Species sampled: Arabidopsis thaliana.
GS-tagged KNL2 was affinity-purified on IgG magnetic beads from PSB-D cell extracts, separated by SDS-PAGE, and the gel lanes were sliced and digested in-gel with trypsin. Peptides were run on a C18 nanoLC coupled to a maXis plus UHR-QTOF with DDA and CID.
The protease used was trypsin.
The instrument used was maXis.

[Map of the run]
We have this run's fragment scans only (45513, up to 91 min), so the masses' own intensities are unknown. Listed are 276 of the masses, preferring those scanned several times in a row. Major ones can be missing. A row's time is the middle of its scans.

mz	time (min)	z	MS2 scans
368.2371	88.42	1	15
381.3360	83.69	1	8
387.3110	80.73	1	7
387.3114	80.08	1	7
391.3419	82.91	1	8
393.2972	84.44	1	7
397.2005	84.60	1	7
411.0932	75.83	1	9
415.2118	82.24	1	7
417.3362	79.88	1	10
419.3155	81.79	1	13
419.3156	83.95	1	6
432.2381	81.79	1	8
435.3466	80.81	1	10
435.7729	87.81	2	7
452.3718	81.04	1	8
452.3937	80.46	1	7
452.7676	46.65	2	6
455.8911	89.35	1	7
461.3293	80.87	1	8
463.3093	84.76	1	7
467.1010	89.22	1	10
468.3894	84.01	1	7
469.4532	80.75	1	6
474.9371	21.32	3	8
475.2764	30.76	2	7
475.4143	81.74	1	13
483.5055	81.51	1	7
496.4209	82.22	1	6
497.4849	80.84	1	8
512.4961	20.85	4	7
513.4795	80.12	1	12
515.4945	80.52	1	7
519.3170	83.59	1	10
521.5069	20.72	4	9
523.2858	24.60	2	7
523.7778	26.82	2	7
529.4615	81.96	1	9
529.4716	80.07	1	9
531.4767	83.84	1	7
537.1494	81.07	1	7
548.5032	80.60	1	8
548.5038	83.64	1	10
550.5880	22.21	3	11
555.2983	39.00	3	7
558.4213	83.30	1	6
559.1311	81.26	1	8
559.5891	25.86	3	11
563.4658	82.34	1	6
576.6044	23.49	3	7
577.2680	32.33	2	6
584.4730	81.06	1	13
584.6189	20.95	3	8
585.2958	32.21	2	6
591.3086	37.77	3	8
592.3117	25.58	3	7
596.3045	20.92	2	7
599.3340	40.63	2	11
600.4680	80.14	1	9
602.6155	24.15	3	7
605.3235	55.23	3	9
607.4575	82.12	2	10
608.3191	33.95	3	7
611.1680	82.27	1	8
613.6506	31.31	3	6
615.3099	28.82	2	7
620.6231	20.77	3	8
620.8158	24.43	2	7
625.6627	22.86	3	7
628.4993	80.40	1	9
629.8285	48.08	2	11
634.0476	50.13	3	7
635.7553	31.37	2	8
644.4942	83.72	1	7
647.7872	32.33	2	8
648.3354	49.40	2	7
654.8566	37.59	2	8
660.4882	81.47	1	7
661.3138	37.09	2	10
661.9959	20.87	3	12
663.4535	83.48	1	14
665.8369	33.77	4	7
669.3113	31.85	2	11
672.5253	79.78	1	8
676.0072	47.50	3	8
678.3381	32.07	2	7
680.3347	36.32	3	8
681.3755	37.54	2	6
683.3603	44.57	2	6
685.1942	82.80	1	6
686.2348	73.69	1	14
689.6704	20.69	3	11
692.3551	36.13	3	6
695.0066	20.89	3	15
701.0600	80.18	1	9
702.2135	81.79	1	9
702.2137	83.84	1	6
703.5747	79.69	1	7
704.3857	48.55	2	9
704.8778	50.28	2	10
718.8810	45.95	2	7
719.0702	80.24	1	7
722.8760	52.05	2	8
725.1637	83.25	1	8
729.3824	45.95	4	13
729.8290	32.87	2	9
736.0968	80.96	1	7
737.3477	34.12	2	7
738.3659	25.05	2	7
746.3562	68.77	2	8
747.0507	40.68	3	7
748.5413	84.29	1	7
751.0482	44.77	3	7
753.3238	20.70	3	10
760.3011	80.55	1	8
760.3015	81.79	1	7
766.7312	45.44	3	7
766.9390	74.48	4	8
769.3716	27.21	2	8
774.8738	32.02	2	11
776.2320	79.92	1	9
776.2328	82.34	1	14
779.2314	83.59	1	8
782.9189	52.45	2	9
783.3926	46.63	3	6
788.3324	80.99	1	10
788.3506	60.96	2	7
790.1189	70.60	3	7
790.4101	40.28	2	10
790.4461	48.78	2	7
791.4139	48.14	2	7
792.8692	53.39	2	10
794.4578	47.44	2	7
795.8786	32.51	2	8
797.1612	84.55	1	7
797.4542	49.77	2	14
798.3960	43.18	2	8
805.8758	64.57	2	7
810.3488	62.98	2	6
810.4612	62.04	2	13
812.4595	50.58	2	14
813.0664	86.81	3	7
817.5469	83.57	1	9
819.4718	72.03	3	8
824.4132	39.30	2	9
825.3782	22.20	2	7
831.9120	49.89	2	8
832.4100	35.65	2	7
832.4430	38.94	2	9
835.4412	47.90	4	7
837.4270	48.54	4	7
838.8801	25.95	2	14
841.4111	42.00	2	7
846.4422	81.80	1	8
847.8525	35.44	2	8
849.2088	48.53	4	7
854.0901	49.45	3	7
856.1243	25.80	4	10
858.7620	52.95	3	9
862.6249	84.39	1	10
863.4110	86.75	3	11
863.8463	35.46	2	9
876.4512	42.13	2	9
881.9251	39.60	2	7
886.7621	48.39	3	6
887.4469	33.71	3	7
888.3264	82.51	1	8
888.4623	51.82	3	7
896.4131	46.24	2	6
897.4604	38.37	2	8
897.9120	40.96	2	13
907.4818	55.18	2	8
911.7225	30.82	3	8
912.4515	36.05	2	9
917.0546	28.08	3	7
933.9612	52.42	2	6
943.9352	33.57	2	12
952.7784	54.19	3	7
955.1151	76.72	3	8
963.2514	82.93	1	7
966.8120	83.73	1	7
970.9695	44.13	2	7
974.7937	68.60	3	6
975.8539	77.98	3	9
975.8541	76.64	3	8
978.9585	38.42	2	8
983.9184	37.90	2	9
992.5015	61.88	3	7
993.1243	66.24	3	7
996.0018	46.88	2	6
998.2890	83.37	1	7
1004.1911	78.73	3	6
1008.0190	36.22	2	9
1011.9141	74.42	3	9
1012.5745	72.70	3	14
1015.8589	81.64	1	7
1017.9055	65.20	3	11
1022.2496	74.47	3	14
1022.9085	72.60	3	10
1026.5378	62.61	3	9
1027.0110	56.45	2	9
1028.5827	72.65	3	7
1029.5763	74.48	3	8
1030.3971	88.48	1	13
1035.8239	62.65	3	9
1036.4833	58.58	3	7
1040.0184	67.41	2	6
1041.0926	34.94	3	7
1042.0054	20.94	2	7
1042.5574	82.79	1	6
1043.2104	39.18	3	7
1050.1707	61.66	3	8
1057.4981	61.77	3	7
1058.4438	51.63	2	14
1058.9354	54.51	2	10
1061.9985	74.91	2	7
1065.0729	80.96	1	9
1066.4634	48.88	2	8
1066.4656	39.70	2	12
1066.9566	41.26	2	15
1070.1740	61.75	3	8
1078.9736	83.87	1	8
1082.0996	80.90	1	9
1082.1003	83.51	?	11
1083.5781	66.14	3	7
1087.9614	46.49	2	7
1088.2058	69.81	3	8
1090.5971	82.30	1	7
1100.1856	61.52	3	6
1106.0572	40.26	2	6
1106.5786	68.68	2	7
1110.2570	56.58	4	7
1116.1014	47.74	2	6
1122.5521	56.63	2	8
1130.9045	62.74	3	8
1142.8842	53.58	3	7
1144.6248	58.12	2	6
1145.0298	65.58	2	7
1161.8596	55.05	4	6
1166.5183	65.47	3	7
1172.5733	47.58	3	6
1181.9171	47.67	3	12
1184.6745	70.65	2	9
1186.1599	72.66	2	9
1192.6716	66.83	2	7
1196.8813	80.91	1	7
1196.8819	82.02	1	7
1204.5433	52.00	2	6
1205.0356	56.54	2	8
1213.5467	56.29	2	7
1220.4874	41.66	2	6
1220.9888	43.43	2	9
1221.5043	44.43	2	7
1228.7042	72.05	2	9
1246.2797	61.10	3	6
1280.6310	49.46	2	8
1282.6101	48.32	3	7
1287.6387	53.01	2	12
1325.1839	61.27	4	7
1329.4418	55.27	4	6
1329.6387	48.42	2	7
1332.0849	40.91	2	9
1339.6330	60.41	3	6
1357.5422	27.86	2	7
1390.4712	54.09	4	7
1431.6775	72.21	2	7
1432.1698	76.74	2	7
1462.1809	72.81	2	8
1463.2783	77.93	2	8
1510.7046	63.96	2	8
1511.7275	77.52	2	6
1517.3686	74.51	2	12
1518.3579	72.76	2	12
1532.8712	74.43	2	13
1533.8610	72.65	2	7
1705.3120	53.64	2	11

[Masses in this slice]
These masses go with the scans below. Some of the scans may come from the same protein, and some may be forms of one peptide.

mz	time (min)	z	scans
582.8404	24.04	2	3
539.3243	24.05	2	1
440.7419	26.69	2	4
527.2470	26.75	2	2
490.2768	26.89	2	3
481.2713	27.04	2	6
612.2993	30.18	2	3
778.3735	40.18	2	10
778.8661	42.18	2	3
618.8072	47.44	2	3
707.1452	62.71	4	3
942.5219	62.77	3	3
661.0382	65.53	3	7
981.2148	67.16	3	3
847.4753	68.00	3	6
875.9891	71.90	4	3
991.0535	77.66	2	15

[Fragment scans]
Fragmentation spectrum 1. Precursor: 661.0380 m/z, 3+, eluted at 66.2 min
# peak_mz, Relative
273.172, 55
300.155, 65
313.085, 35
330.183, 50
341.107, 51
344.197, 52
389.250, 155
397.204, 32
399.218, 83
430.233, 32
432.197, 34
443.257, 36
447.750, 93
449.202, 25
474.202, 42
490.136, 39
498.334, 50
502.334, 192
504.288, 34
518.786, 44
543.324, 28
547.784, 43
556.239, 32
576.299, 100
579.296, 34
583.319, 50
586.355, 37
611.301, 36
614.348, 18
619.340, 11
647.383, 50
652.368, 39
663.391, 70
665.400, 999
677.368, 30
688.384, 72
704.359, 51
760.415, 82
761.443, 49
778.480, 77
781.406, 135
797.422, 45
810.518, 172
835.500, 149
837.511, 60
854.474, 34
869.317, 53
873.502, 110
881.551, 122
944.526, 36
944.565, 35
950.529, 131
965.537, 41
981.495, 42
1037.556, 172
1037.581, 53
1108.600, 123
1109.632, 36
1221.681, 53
Candidate peptides:
1. ALDVFTLLASDGIYITLR [confident, 99%]
Assignments:
300.155	b3+
389.250	y3+
399.218	b4+
449.202	internal DGIY
502.334	y4+
647.383	y5-H2O+
665.400	y5+
760.415	b7+
761.443	y6-NH3+
778.480	y6+
835.500	y7+
873.502	b8+
950.529	y8+
1037.556	y9+
1108.600	y10+
1221.681	y11+

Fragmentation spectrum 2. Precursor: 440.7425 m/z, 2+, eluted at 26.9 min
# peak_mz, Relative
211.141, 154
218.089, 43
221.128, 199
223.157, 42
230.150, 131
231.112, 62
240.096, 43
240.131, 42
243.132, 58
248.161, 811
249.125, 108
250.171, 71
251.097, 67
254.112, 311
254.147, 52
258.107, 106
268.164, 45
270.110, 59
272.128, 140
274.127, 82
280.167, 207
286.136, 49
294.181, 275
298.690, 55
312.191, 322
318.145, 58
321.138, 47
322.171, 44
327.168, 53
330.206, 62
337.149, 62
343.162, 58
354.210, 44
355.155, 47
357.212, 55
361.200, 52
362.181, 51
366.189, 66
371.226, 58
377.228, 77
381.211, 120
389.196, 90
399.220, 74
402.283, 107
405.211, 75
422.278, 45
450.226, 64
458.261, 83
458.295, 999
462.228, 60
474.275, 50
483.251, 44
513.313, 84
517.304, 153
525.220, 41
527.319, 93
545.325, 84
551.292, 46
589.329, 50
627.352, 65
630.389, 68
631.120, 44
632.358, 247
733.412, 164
Candidate peptides:
1. FTSSPITK [confident, 99%]
Assignments:
211.141	internal PI
221.128	a2+
230.150	y2-H2O+
231.112	b2-H2O+
248.161	y2+
249.125	b2+
294.181	internal PIT-H2O
312.191	internal PIT
318.145	b3-H2O+
399.220	internal SPIT
458.295	y4+
527.319	y5-H2O+
545.325	y5+
632.358	y6+
733.412	y7+

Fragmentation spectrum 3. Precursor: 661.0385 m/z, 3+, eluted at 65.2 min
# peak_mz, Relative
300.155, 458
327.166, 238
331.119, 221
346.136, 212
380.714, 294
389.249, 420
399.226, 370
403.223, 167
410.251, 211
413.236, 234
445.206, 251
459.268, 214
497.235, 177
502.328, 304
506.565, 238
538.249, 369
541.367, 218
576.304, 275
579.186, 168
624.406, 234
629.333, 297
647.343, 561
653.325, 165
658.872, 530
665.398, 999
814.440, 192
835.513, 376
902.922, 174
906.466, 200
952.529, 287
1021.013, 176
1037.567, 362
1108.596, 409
The same precursor as scan 1. Shared peaks include that scan's b3+, b4+, y3+, y4+, y5+, y7+, y9+ and y10+.
Candidate peptides:
1. ALDVFTLLASDGIYITLR [confident, 99%]
Assignments:
300.155	b3+
389.249	y3+
399.226	b4+
502.328	y4+
629.333	b6-H2O+
647.343	b6+
658.872	y12-H2O++
665.398	y5+
835.513	y7+
1037.567	y9+
1108.596	y10+

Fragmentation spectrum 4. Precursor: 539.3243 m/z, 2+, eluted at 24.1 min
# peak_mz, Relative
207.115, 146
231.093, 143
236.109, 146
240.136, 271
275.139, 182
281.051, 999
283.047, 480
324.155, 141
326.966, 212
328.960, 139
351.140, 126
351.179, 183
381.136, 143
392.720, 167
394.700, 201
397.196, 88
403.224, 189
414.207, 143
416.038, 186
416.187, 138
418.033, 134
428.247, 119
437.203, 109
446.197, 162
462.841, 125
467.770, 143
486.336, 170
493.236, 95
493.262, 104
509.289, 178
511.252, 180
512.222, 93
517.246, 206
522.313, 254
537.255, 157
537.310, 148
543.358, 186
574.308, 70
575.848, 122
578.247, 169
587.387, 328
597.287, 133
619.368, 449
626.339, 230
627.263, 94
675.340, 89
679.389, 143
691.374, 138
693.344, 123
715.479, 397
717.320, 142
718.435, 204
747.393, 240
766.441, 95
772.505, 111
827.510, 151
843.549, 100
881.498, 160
Candidate peptides:
1. SFQKTVVLR [fairly confident, 90%]
Assignments:
207.115	a2+
486.336	y4+
574.308	b5-H2O+
587.387	y5+
691.374	b6+
715.479	y6+
843.549	y7+

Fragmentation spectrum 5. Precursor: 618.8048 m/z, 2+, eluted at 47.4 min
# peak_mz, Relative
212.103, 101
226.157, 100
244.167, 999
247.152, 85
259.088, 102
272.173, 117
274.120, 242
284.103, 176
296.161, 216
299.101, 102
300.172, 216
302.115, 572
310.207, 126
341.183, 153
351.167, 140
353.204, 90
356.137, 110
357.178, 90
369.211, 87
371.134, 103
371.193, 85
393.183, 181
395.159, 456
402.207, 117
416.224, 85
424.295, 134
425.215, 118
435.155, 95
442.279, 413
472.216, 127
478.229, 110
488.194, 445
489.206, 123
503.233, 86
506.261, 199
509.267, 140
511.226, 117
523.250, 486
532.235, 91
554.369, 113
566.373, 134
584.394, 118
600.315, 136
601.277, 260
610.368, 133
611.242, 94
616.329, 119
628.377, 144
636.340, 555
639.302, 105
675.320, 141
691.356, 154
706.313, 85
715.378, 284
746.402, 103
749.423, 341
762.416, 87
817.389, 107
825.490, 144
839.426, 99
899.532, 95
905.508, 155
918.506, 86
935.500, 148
Candidate peptides:
1. DWWLIKC[Trioxidation]PK [fairly confident, 90%]
Assignments:
226.157	y2-H2O+
244.167	y2+
272.173	internal WL-CO
274.120	a2+
284.103	b2-H2O+
300.172	internal WL
302.115	b2+
393.183	internal IKC[Trioxidation]
395.159	y3+
488.194	b3+
506.261	internal LIKC[Trioxidation]
523.250	y4+
601.277	b4+
636.340	y5+
749.423	y6+
935.500	y7+

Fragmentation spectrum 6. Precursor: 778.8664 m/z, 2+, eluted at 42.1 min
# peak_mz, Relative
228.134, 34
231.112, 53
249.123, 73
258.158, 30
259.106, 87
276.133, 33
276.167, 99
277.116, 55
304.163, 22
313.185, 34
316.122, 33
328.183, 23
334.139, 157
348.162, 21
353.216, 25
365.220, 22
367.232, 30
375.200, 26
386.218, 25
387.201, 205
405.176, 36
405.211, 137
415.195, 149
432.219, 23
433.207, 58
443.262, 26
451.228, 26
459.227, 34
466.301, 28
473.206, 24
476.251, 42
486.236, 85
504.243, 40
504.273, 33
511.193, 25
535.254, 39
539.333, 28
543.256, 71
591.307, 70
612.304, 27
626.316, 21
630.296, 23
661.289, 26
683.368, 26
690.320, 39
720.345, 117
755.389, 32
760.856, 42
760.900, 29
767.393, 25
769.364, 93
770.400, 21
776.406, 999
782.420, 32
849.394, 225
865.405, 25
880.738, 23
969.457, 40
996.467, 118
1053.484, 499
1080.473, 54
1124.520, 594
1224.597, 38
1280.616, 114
Candidate peptides:
1. Q[Deamidated]FGVAGFEESVETR [confident, 99%]
Assignments:
228.134	internal GVA
249.123	a2+
258.158	y2-H2O+
259.106	b2-H2O+
276.133	internal AGF
276.167	y2+
277.116	b2+
304.163	internal FGV
334.139	b3+
375.200	internal FGVA
387.201	y3-H2O+
405.176	internal AGFE
405.211	y3+
415.195	b4-H2O+
433.207	b4+
476.251	a5+
486.236	b5-H2O+
504.243	b5+
504.273	y4+
543.256	b6-H2O+
591.307	y5+
612.304	y11++
690.320	b7-H2O+
720.345	y6+
849.394	y7+
996.467	y8+
1053.484	y9+
1124.520	y10+
1280.616	y12+

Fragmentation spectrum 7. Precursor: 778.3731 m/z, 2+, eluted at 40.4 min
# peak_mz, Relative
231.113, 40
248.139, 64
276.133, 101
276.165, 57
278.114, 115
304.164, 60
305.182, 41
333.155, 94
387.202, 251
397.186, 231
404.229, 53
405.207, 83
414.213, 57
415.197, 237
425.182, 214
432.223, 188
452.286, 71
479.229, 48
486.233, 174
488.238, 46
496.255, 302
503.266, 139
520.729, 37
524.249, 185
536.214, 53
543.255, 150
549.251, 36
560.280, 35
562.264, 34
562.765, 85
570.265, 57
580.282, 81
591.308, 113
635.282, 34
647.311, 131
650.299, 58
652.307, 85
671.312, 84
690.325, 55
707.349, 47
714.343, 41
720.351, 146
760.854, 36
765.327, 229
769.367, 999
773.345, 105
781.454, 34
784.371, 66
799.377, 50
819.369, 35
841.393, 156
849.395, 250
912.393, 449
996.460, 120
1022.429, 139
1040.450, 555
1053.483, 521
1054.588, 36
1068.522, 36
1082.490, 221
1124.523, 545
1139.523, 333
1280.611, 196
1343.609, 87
Against scan 6, this peptide measures about 0.99 Da lighter. Shared peaks include scan 6's y3+, y5+, y6+, y7+, y8+, y9+, y10+ and y12+. Moved by the same mass: scan 6's b2+ to 276.133, b3+ to 333.155, b4+ to 432.223, b5+ to 503.266.
Candidate peptides:
1. QFGVAGFEESVETR [confident, 99%]
Assignments:
248.139	a2+
276.133	b2+
276.165	y2+
304.164	internal FGV
333.155	b3+
404.229	a4+
405.207	y3+
414.213	b4-H2O+
415.197	b4-NH3+
432.223	b4+
486.233	b5-NH3+
503.266	b5+
543.255	b6-NH3+
560.280	b6+
562.765	y10++
591.308	y5+
690.325	b7-NH3+
707.349	b7+
714.343	y13++
720.351	y6+
769.367	precursor-H2O++
819.369	b8-NH3+
849.395	y7+
996.460	y8+
1053.483	y9+
1124.523	y10+
1280.611	y12+

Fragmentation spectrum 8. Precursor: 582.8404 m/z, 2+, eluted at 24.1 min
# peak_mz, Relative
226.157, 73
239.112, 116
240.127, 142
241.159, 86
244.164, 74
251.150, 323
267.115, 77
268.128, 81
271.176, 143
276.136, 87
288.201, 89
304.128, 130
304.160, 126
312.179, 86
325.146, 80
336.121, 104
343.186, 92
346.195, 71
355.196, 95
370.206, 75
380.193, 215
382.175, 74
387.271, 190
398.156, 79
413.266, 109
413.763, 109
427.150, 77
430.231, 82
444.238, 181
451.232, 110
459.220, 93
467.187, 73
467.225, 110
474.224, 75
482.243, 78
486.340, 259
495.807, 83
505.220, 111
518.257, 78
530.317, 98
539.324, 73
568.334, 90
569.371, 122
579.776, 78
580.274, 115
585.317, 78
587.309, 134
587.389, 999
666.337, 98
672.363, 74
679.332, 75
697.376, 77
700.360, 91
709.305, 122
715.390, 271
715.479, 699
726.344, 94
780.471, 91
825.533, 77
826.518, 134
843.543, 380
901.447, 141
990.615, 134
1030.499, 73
Relative to scan 4, the neutral mass is about 87.03 Da heavier. The peaks in common include scan 4's y4+, y5+, y6+ and y7+.
Candidate peptides:
1. SSFQKTVVLR [confident, 99%]
Assignments:
271.176	y2-NH3+
276.136	internal FQ
288.201	y2+
304.128	b3-H2O+
387.271	y3+
413.266	y7-H2O++
413.763	y7-NH3++
430.231	b8-H2O++
486.340	y4+
495.807	y8++
530.317	y9-H2O++
539.324	y9++
569.371	y5-H2O+
587.389	y5+
679.332	b6+
715.479	y6+
825.533	y7-H2O+
826.518	y7-NH3+
843.543	y7+
990.615	y8+

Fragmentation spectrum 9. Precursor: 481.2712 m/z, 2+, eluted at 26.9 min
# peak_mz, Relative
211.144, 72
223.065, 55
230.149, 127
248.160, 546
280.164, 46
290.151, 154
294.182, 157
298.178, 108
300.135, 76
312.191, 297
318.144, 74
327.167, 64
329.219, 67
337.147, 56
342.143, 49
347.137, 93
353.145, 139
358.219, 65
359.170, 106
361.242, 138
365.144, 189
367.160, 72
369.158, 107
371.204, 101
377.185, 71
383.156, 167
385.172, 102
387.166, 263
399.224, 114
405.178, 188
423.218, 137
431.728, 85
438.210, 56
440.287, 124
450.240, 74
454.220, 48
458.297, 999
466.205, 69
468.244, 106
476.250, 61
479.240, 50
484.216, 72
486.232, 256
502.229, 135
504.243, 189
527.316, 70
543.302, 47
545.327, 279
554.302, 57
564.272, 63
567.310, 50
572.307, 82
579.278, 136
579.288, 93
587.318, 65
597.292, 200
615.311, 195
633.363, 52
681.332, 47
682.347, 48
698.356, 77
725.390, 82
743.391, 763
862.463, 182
Relative to scan 2, this peptide measures about 81.06 Da heavier. Recurring here: that scan's y2+, y4+ and y5+.
Candidate peptides:
1. VFTS[Dehydrated]SPITK [tentative, 55%]
2. VFT[Dehydrated]SSPITK [doubtful, 25%]
3. VFTSS[Dehydrated]PITK [doubtful, 10%]
Too few site-determining ions to place the modification firmly.
Assignments (first sequence):
230.149	y2-H2O+
248.160	y2+
294.182	internal PIT-H2O
300.135	internal FTS[Dehydrated]-H2O
312.191	internal PIT
318.144	internal FTS[Dehydrated]
361.242	y3+
399.224	internal SPIT
405.178	internal FTS[Dehydrated]S
423.218	y8-NH3++
440.287	y4-H2O+
458.297	y4+
476.250	a5+
486.232	b5-H2O+
504.243	b5+
527.316	y5-H2O+
545.327	y5+
862.463	y8+

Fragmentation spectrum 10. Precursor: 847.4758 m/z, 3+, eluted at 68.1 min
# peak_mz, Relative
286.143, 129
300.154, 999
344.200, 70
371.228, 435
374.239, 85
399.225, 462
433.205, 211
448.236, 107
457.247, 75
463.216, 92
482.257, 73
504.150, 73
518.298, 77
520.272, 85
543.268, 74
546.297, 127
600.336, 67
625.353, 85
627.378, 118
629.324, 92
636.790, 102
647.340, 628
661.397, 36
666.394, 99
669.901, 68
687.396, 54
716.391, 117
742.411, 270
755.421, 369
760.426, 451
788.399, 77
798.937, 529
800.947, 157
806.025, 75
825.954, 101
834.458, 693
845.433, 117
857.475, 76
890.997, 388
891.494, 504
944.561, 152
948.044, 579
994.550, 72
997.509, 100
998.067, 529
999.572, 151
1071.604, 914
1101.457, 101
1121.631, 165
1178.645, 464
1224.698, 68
Against scan 3, this peptide measures about 559.31 Da heavier. The peaks in common include that scan's b3+, b4+ and b6+. Moved by the same mass: that scan's y5+ to 1224.698 (y10+ here).
Candidate peptides:
1. ALDVFTLLASDGIYITLRGFLNK [confident, 99%]
Assignments:
300.154	b3+
371.228	a4+
374.239	y3+
399.225	b4+
463.216	internal DVFT
518.298	a5+
546.297	b5+
629.324	b6-H2O+
647.340	b6+
742.411	b7-H2O+
755.421	y13++
760.426	b7+
798.937	y14++
825.954	y15-NH3++
834.458	y15++
890.997	y16++
891.494	y16++ M+1
944.561	b9+
998.067	y18++
1071.604	y19++
1178.645	y21++
1224.698	y10+

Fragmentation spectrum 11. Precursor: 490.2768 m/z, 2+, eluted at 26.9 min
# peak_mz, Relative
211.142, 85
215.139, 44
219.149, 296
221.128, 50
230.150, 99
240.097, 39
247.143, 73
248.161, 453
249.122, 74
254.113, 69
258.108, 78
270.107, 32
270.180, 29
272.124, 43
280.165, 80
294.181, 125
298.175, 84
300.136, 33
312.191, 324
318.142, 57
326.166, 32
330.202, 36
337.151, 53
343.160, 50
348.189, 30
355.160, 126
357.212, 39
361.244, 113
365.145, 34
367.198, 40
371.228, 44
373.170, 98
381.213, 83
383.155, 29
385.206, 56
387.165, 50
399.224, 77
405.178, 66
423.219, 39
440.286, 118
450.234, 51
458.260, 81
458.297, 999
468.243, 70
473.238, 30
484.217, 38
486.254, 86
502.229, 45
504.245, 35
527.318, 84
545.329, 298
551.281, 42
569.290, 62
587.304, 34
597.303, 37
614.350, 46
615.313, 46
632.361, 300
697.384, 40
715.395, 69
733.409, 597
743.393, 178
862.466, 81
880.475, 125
Relative to scan 2, this peptide measures about 99.07 Da heavier. Recurring here: scan 2's y2+, y4+, y5+, y6+ and y7+. Moved by the same mass: scan 2's b2+ to 348.189 (b3+ here).
Candidate peptides:
1. VFTSSPITK [confident, 99%]
Assignments:
211.142	internal PI
215.139	internal IT
219.149	a2+
221.128	internal FT-CO
230.150	y2-H2O+
247.143	b2+
248.161	y2+
249.122	internal FT
254.113	internal SSP-H2O
272.124	internal SSP
280.165	internal SPI-H2O
294.181	internal PIT-H2O
298.175	internal SPI
312.191	internal PIT
348.189	b3+
361.244	y3+
373.170	internal TSSP
385.206	internal SSPI
399.224	internal SPIT
440.286	y4-H2O+
458.297	y4+
504.245	b5-H2O+
527.318	y5-H2O+
545.329	y5+
614.350	y6-H2O+
632.361	y6+
715.395	y7-H2O+
733.409	y7+
862.466	y8-H2O+
880.475	y8+

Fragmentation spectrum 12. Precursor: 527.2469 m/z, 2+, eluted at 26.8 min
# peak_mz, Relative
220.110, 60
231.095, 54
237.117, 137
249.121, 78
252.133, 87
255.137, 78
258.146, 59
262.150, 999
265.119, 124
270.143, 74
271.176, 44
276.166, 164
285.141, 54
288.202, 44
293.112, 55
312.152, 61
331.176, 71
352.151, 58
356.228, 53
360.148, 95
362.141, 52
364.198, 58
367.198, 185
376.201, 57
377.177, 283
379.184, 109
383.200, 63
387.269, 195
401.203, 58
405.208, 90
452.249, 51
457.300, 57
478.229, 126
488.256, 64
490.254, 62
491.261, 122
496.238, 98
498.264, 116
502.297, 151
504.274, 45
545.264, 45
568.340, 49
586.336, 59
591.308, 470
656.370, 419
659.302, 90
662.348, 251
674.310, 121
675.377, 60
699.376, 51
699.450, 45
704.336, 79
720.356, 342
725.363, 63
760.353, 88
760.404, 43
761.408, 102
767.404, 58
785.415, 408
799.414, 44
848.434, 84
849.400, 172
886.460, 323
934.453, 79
Compared with scan 7, the neutral mass is about 502.25 Da lighter. The peaks in common include scan 7's y2+, y3+, y5+, y6+ and y7+.
Candidate peptides:
1. GFEESVETR [confident, 99%]
Assignments:
276.166	y2+
405.208	y3+
504.274	y4+
591.308	y5+
720.356	y6+
849.400	y7+

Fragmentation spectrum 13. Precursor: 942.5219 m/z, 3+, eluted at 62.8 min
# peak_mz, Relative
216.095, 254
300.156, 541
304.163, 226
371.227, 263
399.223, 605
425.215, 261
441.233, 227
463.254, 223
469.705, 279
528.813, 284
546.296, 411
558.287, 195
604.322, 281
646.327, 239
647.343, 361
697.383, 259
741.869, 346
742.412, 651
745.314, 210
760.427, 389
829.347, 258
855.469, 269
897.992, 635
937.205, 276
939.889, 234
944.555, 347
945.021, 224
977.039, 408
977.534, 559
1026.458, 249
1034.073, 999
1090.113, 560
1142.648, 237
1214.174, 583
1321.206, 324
Against scan 10, this peptide measures about 285.14 Da heavier. Recurring here: that scan's b3+, b4+, b5+, b6+, b7+ and b9+. Shifted by that mass, divided by the ion's charge: that scan's y13++ to 897.992 (y15++ here), y15++ to 977.039 (y17++ here), y19++ to 1214.174 (y21++ here), y21++ to 1321.206 (y23++ here).
Candidate peptides:
1. ALDVFTLLASDGIYITLRGFLNKER [fairly confident, 90%]
Assignments:
300.156	b3+
304.163	y2+
371.227	a4+
399.223	b4+
546.296	b5+
647.343	b6+
742.412	b7-H2O+
760.427	b7+
897.992	y15++
944.555	b9+
977.039	y17++
977.534	y17++ M+1
1090.113	y19++
1214.174	y21++
1321.206	y23++

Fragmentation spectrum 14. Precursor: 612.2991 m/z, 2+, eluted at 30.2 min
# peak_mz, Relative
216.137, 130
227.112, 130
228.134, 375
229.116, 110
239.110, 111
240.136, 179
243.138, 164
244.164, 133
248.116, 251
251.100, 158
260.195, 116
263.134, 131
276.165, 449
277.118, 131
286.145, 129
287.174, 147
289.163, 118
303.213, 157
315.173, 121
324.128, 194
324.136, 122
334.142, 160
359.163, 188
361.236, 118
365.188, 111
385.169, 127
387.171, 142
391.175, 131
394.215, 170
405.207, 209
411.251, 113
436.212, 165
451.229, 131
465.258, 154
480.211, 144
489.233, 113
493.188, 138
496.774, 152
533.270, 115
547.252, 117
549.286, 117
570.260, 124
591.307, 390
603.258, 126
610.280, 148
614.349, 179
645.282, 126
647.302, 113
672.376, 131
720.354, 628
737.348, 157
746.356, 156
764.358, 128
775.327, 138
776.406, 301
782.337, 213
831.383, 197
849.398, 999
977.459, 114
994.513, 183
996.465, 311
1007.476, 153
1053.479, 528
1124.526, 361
Against scan 12, this peptide measures about 170.10 Da heavier. Recurring here: scan 12's y2+, y3+, y5+, y6+ and y7+.
Candidate peptides:
1. VAGFEESVETR [confident, 99%]
Assignments:
228.134	b3+
276.165	y2+
334.142	internal GFE
405.207	y3+
591.307	y5+
720.354	y6+
831.383	y7-H2O+
849.398	y7+
996.465	y8+
1053.479	y9+
1124.526	y10+

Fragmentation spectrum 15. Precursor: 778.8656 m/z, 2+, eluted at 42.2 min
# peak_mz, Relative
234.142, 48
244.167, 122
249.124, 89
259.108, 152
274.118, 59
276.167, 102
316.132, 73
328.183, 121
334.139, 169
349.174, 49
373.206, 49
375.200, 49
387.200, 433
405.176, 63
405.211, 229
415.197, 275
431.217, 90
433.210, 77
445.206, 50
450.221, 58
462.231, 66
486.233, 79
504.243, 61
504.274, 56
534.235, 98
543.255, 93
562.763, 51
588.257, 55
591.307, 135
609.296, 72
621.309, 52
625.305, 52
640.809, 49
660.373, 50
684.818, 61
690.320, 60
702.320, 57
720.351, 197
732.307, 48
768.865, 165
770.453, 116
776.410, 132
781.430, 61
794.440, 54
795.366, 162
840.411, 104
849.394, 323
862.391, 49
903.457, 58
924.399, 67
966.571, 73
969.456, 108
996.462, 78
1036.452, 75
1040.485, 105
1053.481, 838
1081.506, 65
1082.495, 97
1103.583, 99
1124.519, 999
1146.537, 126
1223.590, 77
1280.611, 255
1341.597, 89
The same precursor as scan 6 and at about the same time. The peaks in common include scan 6's y4+, y5+, y6+, y7+, y8+, y9+, y10+ and y12+.
Candidate peptides:
1. Q[Deamidated]FGVAGFEESVETR [confident, 99%]
Assignments:
249.124	a2+
259.108	b2-H2O+
276.167	y2+
316.132	b3-H2O+
334.139	b3+
375.200	internal FGVA
387.200	y3-H2O+
405.176	internal AGFE
405.211	y3+
415.197	b4-H2O+
433.210	b4+
486.233	b5-H2O+
504.243	b5+
504.274	y4+
543.255	b6-H2O+
562.763	y10++
591.307	y5+
640.809	y12++
690.320	b7-H2O+
720.351	y6+
849.394	y7+
996.462	y8+
1036.452	y9-NH3+
1053.481	y9+
1124.519	y10+
1223.590	y11+
1280.611	y12+

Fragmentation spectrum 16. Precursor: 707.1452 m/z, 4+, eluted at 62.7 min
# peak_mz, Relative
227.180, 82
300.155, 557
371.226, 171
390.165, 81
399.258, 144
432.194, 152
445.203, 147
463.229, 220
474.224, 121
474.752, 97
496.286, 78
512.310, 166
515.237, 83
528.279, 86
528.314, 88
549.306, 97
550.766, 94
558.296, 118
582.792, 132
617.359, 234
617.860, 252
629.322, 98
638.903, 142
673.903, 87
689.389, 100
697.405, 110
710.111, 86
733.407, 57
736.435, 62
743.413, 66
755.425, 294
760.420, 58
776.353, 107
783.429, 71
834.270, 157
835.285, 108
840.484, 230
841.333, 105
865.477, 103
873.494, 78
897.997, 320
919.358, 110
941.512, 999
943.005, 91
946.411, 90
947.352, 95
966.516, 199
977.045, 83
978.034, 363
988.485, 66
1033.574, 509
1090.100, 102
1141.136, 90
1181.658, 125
The same neutral mass as scan 13, at another charge and at about the same time. The peaks in common include scan 13's b3+, b7+, y15++, y17++ and y19++.
Candidate peptides:
1. ALDVFTLLASDGIYITLRGFLNKER [fairly confident, 90%]
Assignments:
300.155	b3+
399.258	internal TLLA
528.279	b5-H2O+
617.359	y10++
617.860	y10++ M+1
629.322	b6-H2O+
673.903	y11++
689.389	y18+++
755.425	y12++
760.420	b7+
840.484	y14++
873.494	b8+
897.997	y15++
941.512	y16++
977.045	y17++
1033.574	y18++
1090.100	y19++

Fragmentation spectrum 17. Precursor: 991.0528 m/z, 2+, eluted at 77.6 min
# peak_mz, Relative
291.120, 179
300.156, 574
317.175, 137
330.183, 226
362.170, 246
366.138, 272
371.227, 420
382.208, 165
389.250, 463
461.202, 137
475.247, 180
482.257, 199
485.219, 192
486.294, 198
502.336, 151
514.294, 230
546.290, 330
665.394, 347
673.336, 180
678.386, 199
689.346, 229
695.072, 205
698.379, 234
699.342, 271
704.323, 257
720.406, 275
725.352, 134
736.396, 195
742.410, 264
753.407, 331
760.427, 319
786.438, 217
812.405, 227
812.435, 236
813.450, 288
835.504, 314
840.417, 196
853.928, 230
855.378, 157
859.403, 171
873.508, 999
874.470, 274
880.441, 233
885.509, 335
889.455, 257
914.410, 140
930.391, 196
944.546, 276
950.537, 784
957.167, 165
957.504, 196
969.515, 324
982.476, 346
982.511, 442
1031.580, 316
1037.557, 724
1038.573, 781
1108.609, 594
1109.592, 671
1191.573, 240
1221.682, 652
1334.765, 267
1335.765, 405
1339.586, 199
The same neutral mass as scan 1, in a different charge state, but 11 min later. Shared peaks include scan 1's y3+, y4+, y5+, y7+, y8+, y9+, y10+ and y11+.
Candidate peptides:
1. ALDVFTLLASDGIYITLR [confident, 99%]
Assignments:
300.156	b3+
362.170	internal DVF
389.250	y3+
502.336	y4+
546.290	b5+
665.394	y5+
742.410	b7-H2O+
760.427	b7+
835.504	y7+
873.508	b8+
944.546	b9+
950.537	y8+
1031.580	b10+
1037.557	y9+
1108.609	y10+
1221.682	y11+
1334.765	y12+
1335.765	y12+ M+1

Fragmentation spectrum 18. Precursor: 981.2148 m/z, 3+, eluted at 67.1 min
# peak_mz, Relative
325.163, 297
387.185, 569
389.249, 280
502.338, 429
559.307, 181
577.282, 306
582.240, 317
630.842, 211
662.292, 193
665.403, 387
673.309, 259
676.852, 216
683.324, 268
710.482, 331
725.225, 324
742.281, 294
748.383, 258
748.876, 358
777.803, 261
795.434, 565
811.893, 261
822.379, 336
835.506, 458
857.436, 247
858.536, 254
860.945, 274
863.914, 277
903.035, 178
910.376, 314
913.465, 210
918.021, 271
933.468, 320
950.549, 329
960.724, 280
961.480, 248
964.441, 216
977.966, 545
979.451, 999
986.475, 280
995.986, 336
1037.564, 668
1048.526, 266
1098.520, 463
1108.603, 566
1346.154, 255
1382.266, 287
Compared with scan 3, this peptide measures about 960.53 Da heavier. Recurring here: scan 3's y3+, y4+, y5+, y7+, y9+ and y10+.
Candidate peptides:
1. VFTSSPITKALDVFTLLASDGIYITLR [fairly confident, 90%]
Assignments:
389.249	y3+
502.338	y4+
630.842	b12++
665.403	y5+
795.434	b15-H2O++
835.506	y7+
950.549	y8+
1037.564	y9+
1108.603	y10+

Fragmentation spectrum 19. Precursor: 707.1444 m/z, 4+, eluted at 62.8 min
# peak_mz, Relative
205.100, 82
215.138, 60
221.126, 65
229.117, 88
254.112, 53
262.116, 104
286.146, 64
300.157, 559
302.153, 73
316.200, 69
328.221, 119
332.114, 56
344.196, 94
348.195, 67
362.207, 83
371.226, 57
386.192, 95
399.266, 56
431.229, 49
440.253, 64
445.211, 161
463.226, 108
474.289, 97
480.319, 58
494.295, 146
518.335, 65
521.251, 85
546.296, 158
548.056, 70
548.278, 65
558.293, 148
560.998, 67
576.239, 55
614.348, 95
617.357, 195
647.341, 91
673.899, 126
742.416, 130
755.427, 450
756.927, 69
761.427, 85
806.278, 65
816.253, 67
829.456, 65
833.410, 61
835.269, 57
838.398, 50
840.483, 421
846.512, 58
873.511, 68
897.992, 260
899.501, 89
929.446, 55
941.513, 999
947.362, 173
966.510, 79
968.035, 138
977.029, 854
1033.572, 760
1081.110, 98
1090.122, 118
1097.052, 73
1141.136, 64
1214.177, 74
Same precursor as scan 16 and at about the same time. Shared peaks include scan 16's y11++, y12++, y14++, y15++, y16++, y17++, y18++ and y19++.
Candidate peptides:
1. ALDVFTLLASDGIYITLRGFLNKER [confident, 99%]
Assignments:
215.138	internal TL
229.117	internal LD
286.146	y2-H2O+
300.157	b3+
328.221	internal TLL
344.196	internal FTL-H2O
348.195	internal VFT
362.207	internal FTL
546.296	b5+
617.357	y10++
647.341	b6+
673.899	y11++
742.416	b7-H2O+
755.427	y12++
840.483	y14++
873.511	b8+
897.992	y15++
941.513	y16++
968.035	y17-H2O++
977.029	y17++
1033.572	y18++
1081.110	y19-H2O++
1090.122	y19++
1214.177	y21++

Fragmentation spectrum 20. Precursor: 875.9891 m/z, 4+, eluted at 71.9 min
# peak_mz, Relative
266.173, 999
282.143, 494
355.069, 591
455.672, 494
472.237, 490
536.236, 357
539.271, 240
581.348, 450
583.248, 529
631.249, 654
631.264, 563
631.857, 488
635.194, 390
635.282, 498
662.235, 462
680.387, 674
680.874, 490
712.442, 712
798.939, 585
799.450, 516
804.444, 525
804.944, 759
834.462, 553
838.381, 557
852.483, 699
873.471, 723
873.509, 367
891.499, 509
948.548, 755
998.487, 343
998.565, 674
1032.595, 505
Candidate peptides:
1. VFTSSPITKALDVFTLLASDGIYITLRGFLNK [tentative, 60%]
2. anything else [tentative, 40%]
Assignments:
680.387	b13++
798.939	y14++
804.444	b15++
804.944	b15++ M+1
834.462	y15++
852.483	b16-NH3++
948.548	y8+

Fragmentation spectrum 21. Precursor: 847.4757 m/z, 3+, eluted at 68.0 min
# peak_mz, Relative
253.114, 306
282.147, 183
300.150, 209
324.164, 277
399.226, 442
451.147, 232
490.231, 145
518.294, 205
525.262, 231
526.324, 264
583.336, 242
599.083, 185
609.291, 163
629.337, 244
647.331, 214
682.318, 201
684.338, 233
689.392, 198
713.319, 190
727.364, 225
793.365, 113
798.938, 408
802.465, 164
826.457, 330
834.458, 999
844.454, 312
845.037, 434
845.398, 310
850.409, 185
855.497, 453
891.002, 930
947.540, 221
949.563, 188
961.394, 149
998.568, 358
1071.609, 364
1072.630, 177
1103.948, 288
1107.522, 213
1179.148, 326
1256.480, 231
The same precursor as scan 10 and at about the same time. Recurring here: scan 10's b3+, b4+, b6+, y14++, y15++, y16++ and y19++.
Candidate peptides:
1. ALDVFTLLASDGIYITLRGFLNK [fairly confident, 90%]
Assignments:
282.147	b3-H2O+
300.150	b3+
399.226	b4+
629.337	b6-H2O+
647.331	b6+
689.392	y12-NH3++
798.938	y14++
834.458	y15++
855.497	b8-H2O+
891.002	y16++
947.540	y17++
1071.609	y19++

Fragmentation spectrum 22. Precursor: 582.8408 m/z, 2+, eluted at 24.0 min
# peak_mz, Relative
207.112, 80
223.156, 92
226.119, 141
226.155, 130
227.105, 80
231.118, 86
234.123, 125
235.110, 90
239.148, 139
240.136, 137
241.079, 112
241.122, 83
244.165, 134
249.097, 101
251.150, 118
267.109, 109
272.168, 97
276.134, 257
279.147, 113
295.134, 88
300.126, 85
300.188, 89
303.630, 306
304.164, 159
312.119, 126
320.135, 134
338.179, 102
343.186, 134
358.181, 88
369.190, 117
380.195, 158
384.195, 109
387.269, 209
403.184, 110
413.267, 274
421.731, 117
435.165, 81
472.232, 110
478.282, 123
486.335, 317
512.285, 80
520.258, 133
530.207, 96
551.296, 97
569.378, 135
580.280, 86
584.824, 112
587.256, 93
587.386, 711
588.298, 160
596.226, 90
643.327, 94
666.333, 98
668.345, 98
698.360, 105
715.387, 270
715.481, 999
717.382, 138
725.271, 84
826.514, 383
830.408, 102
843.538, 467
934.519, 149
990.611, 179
Same precursor as scan 8 and at about the same time. The peaks in common include scan 8's y3+, y4+, y5+, y6+, y7+ and y8+.
Candidate peptides:
1. SSFQKTVVLR [confident, 99%]
Assignments:
300.188	internal TVV
387.269	y3+
413.267	y7-H2O++
486.335	y4+
569.378	y5-H2O+
587.386	y5+
715.481	y6+
826.514	y7-NH3+
843.538	y7+
990.611	y8+

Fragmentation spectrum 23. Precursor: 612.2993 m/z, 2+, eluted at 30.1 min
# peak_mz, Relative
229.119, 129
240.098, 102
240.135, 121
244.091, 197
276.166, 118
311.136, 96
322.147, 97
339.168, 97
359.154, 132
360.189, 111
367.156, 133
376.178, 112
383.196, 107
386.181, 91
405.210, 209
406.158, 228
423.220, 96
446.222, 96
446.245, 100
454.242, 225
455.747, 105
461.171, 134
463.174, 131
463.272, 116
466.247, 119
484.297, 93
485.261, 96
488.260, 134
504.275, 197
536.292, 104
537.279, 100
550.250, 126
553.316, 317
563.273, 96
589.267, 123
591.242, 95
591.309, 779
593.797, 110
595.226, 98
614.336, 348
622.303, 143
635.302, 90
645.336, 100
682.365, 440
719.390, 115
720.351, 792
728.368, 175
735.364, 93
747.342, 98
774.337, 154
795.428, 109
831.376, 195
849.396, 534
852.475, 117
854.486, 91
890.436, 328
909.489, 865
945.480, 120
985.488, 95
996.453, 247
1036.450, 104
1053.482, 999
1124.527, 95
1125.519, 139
Same precursor as scan 14 and at about the same time. Shared peaks include scan 14's y2+, y3+, y5+, y6+, y7+, y8+, y9+ and y10+.
Candidate peptides:
1. VAGFEESVETR [confident, 99%]
Assignments:
276.166	y2+
405.210	y3+
406.158	internal FEE
504.275	y4+
591.309	y5+
720.351	y6+
831.376	y7-H2O+
849.396	y7+
996.453	y8+
1036.450	y9-NH3+
1053.482	y9+
1124.527	y10+

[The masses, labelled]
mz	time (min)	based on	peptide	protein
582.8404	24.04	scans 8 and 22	SSFQKTVVLR	KNL2
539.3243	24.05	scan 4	SFQKTVVLR	KNL2
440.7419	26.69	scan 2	FTSSPITK	KNL2
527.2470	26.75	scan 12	GFEESVETR	KNL2
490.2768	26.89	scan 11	VFTSSPITK	KNL2
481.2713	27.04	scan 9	VFTS[Dehydrated]SPITK (site uncertain)	KNL2
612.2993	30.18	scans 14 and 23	VAGFEESVETR	KNL2
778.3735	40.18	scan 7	QFGVAGFEESVETR	KNL2
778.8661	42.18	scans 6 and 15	Q[Deamidated]FGVAGFEESVETR	KNL2
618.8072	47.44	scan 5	DWWLIKC[Trioxidation]PK	KNL2
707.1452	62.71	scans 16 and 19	ALDVFTLLASDGIYITLRGFLNKER	KNL2
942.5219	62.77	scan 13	ALDVFTLLASDGIYITLRGFLNKER	KNL2
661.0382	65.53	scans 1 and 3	ALDVFTLLASDGIYITLR	KNL2
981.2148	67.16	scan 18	VFTSSPITKALDVFTLLASDGIYITLR	KNL2
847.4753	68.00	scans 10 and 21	ALDVFTLLASDGIYITLRGFLNK	KNL2
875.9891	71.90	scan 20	VFTSSPITKALDVFTLLASDGIYITLRGFLNK (uncertain)	KNL2, if the peptide is right
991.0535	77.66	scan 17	ALDVFTLLASDGIYITLR	KNL2

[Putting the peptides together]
- Scans 1, 2, 3, 4, 5, 6, 7, 8, 9, 10, 11, 12, 13, 14, 15, 16, 17, 18, 19, 21, 22 and 23: 12 peptides of Kinetochore-associated protein KNL-2 homolog (KNL2, F4KCE9). These scans cover residues 13-31, 37-50 and 54-87 of its 598 residues. Scan 20 may belong here too.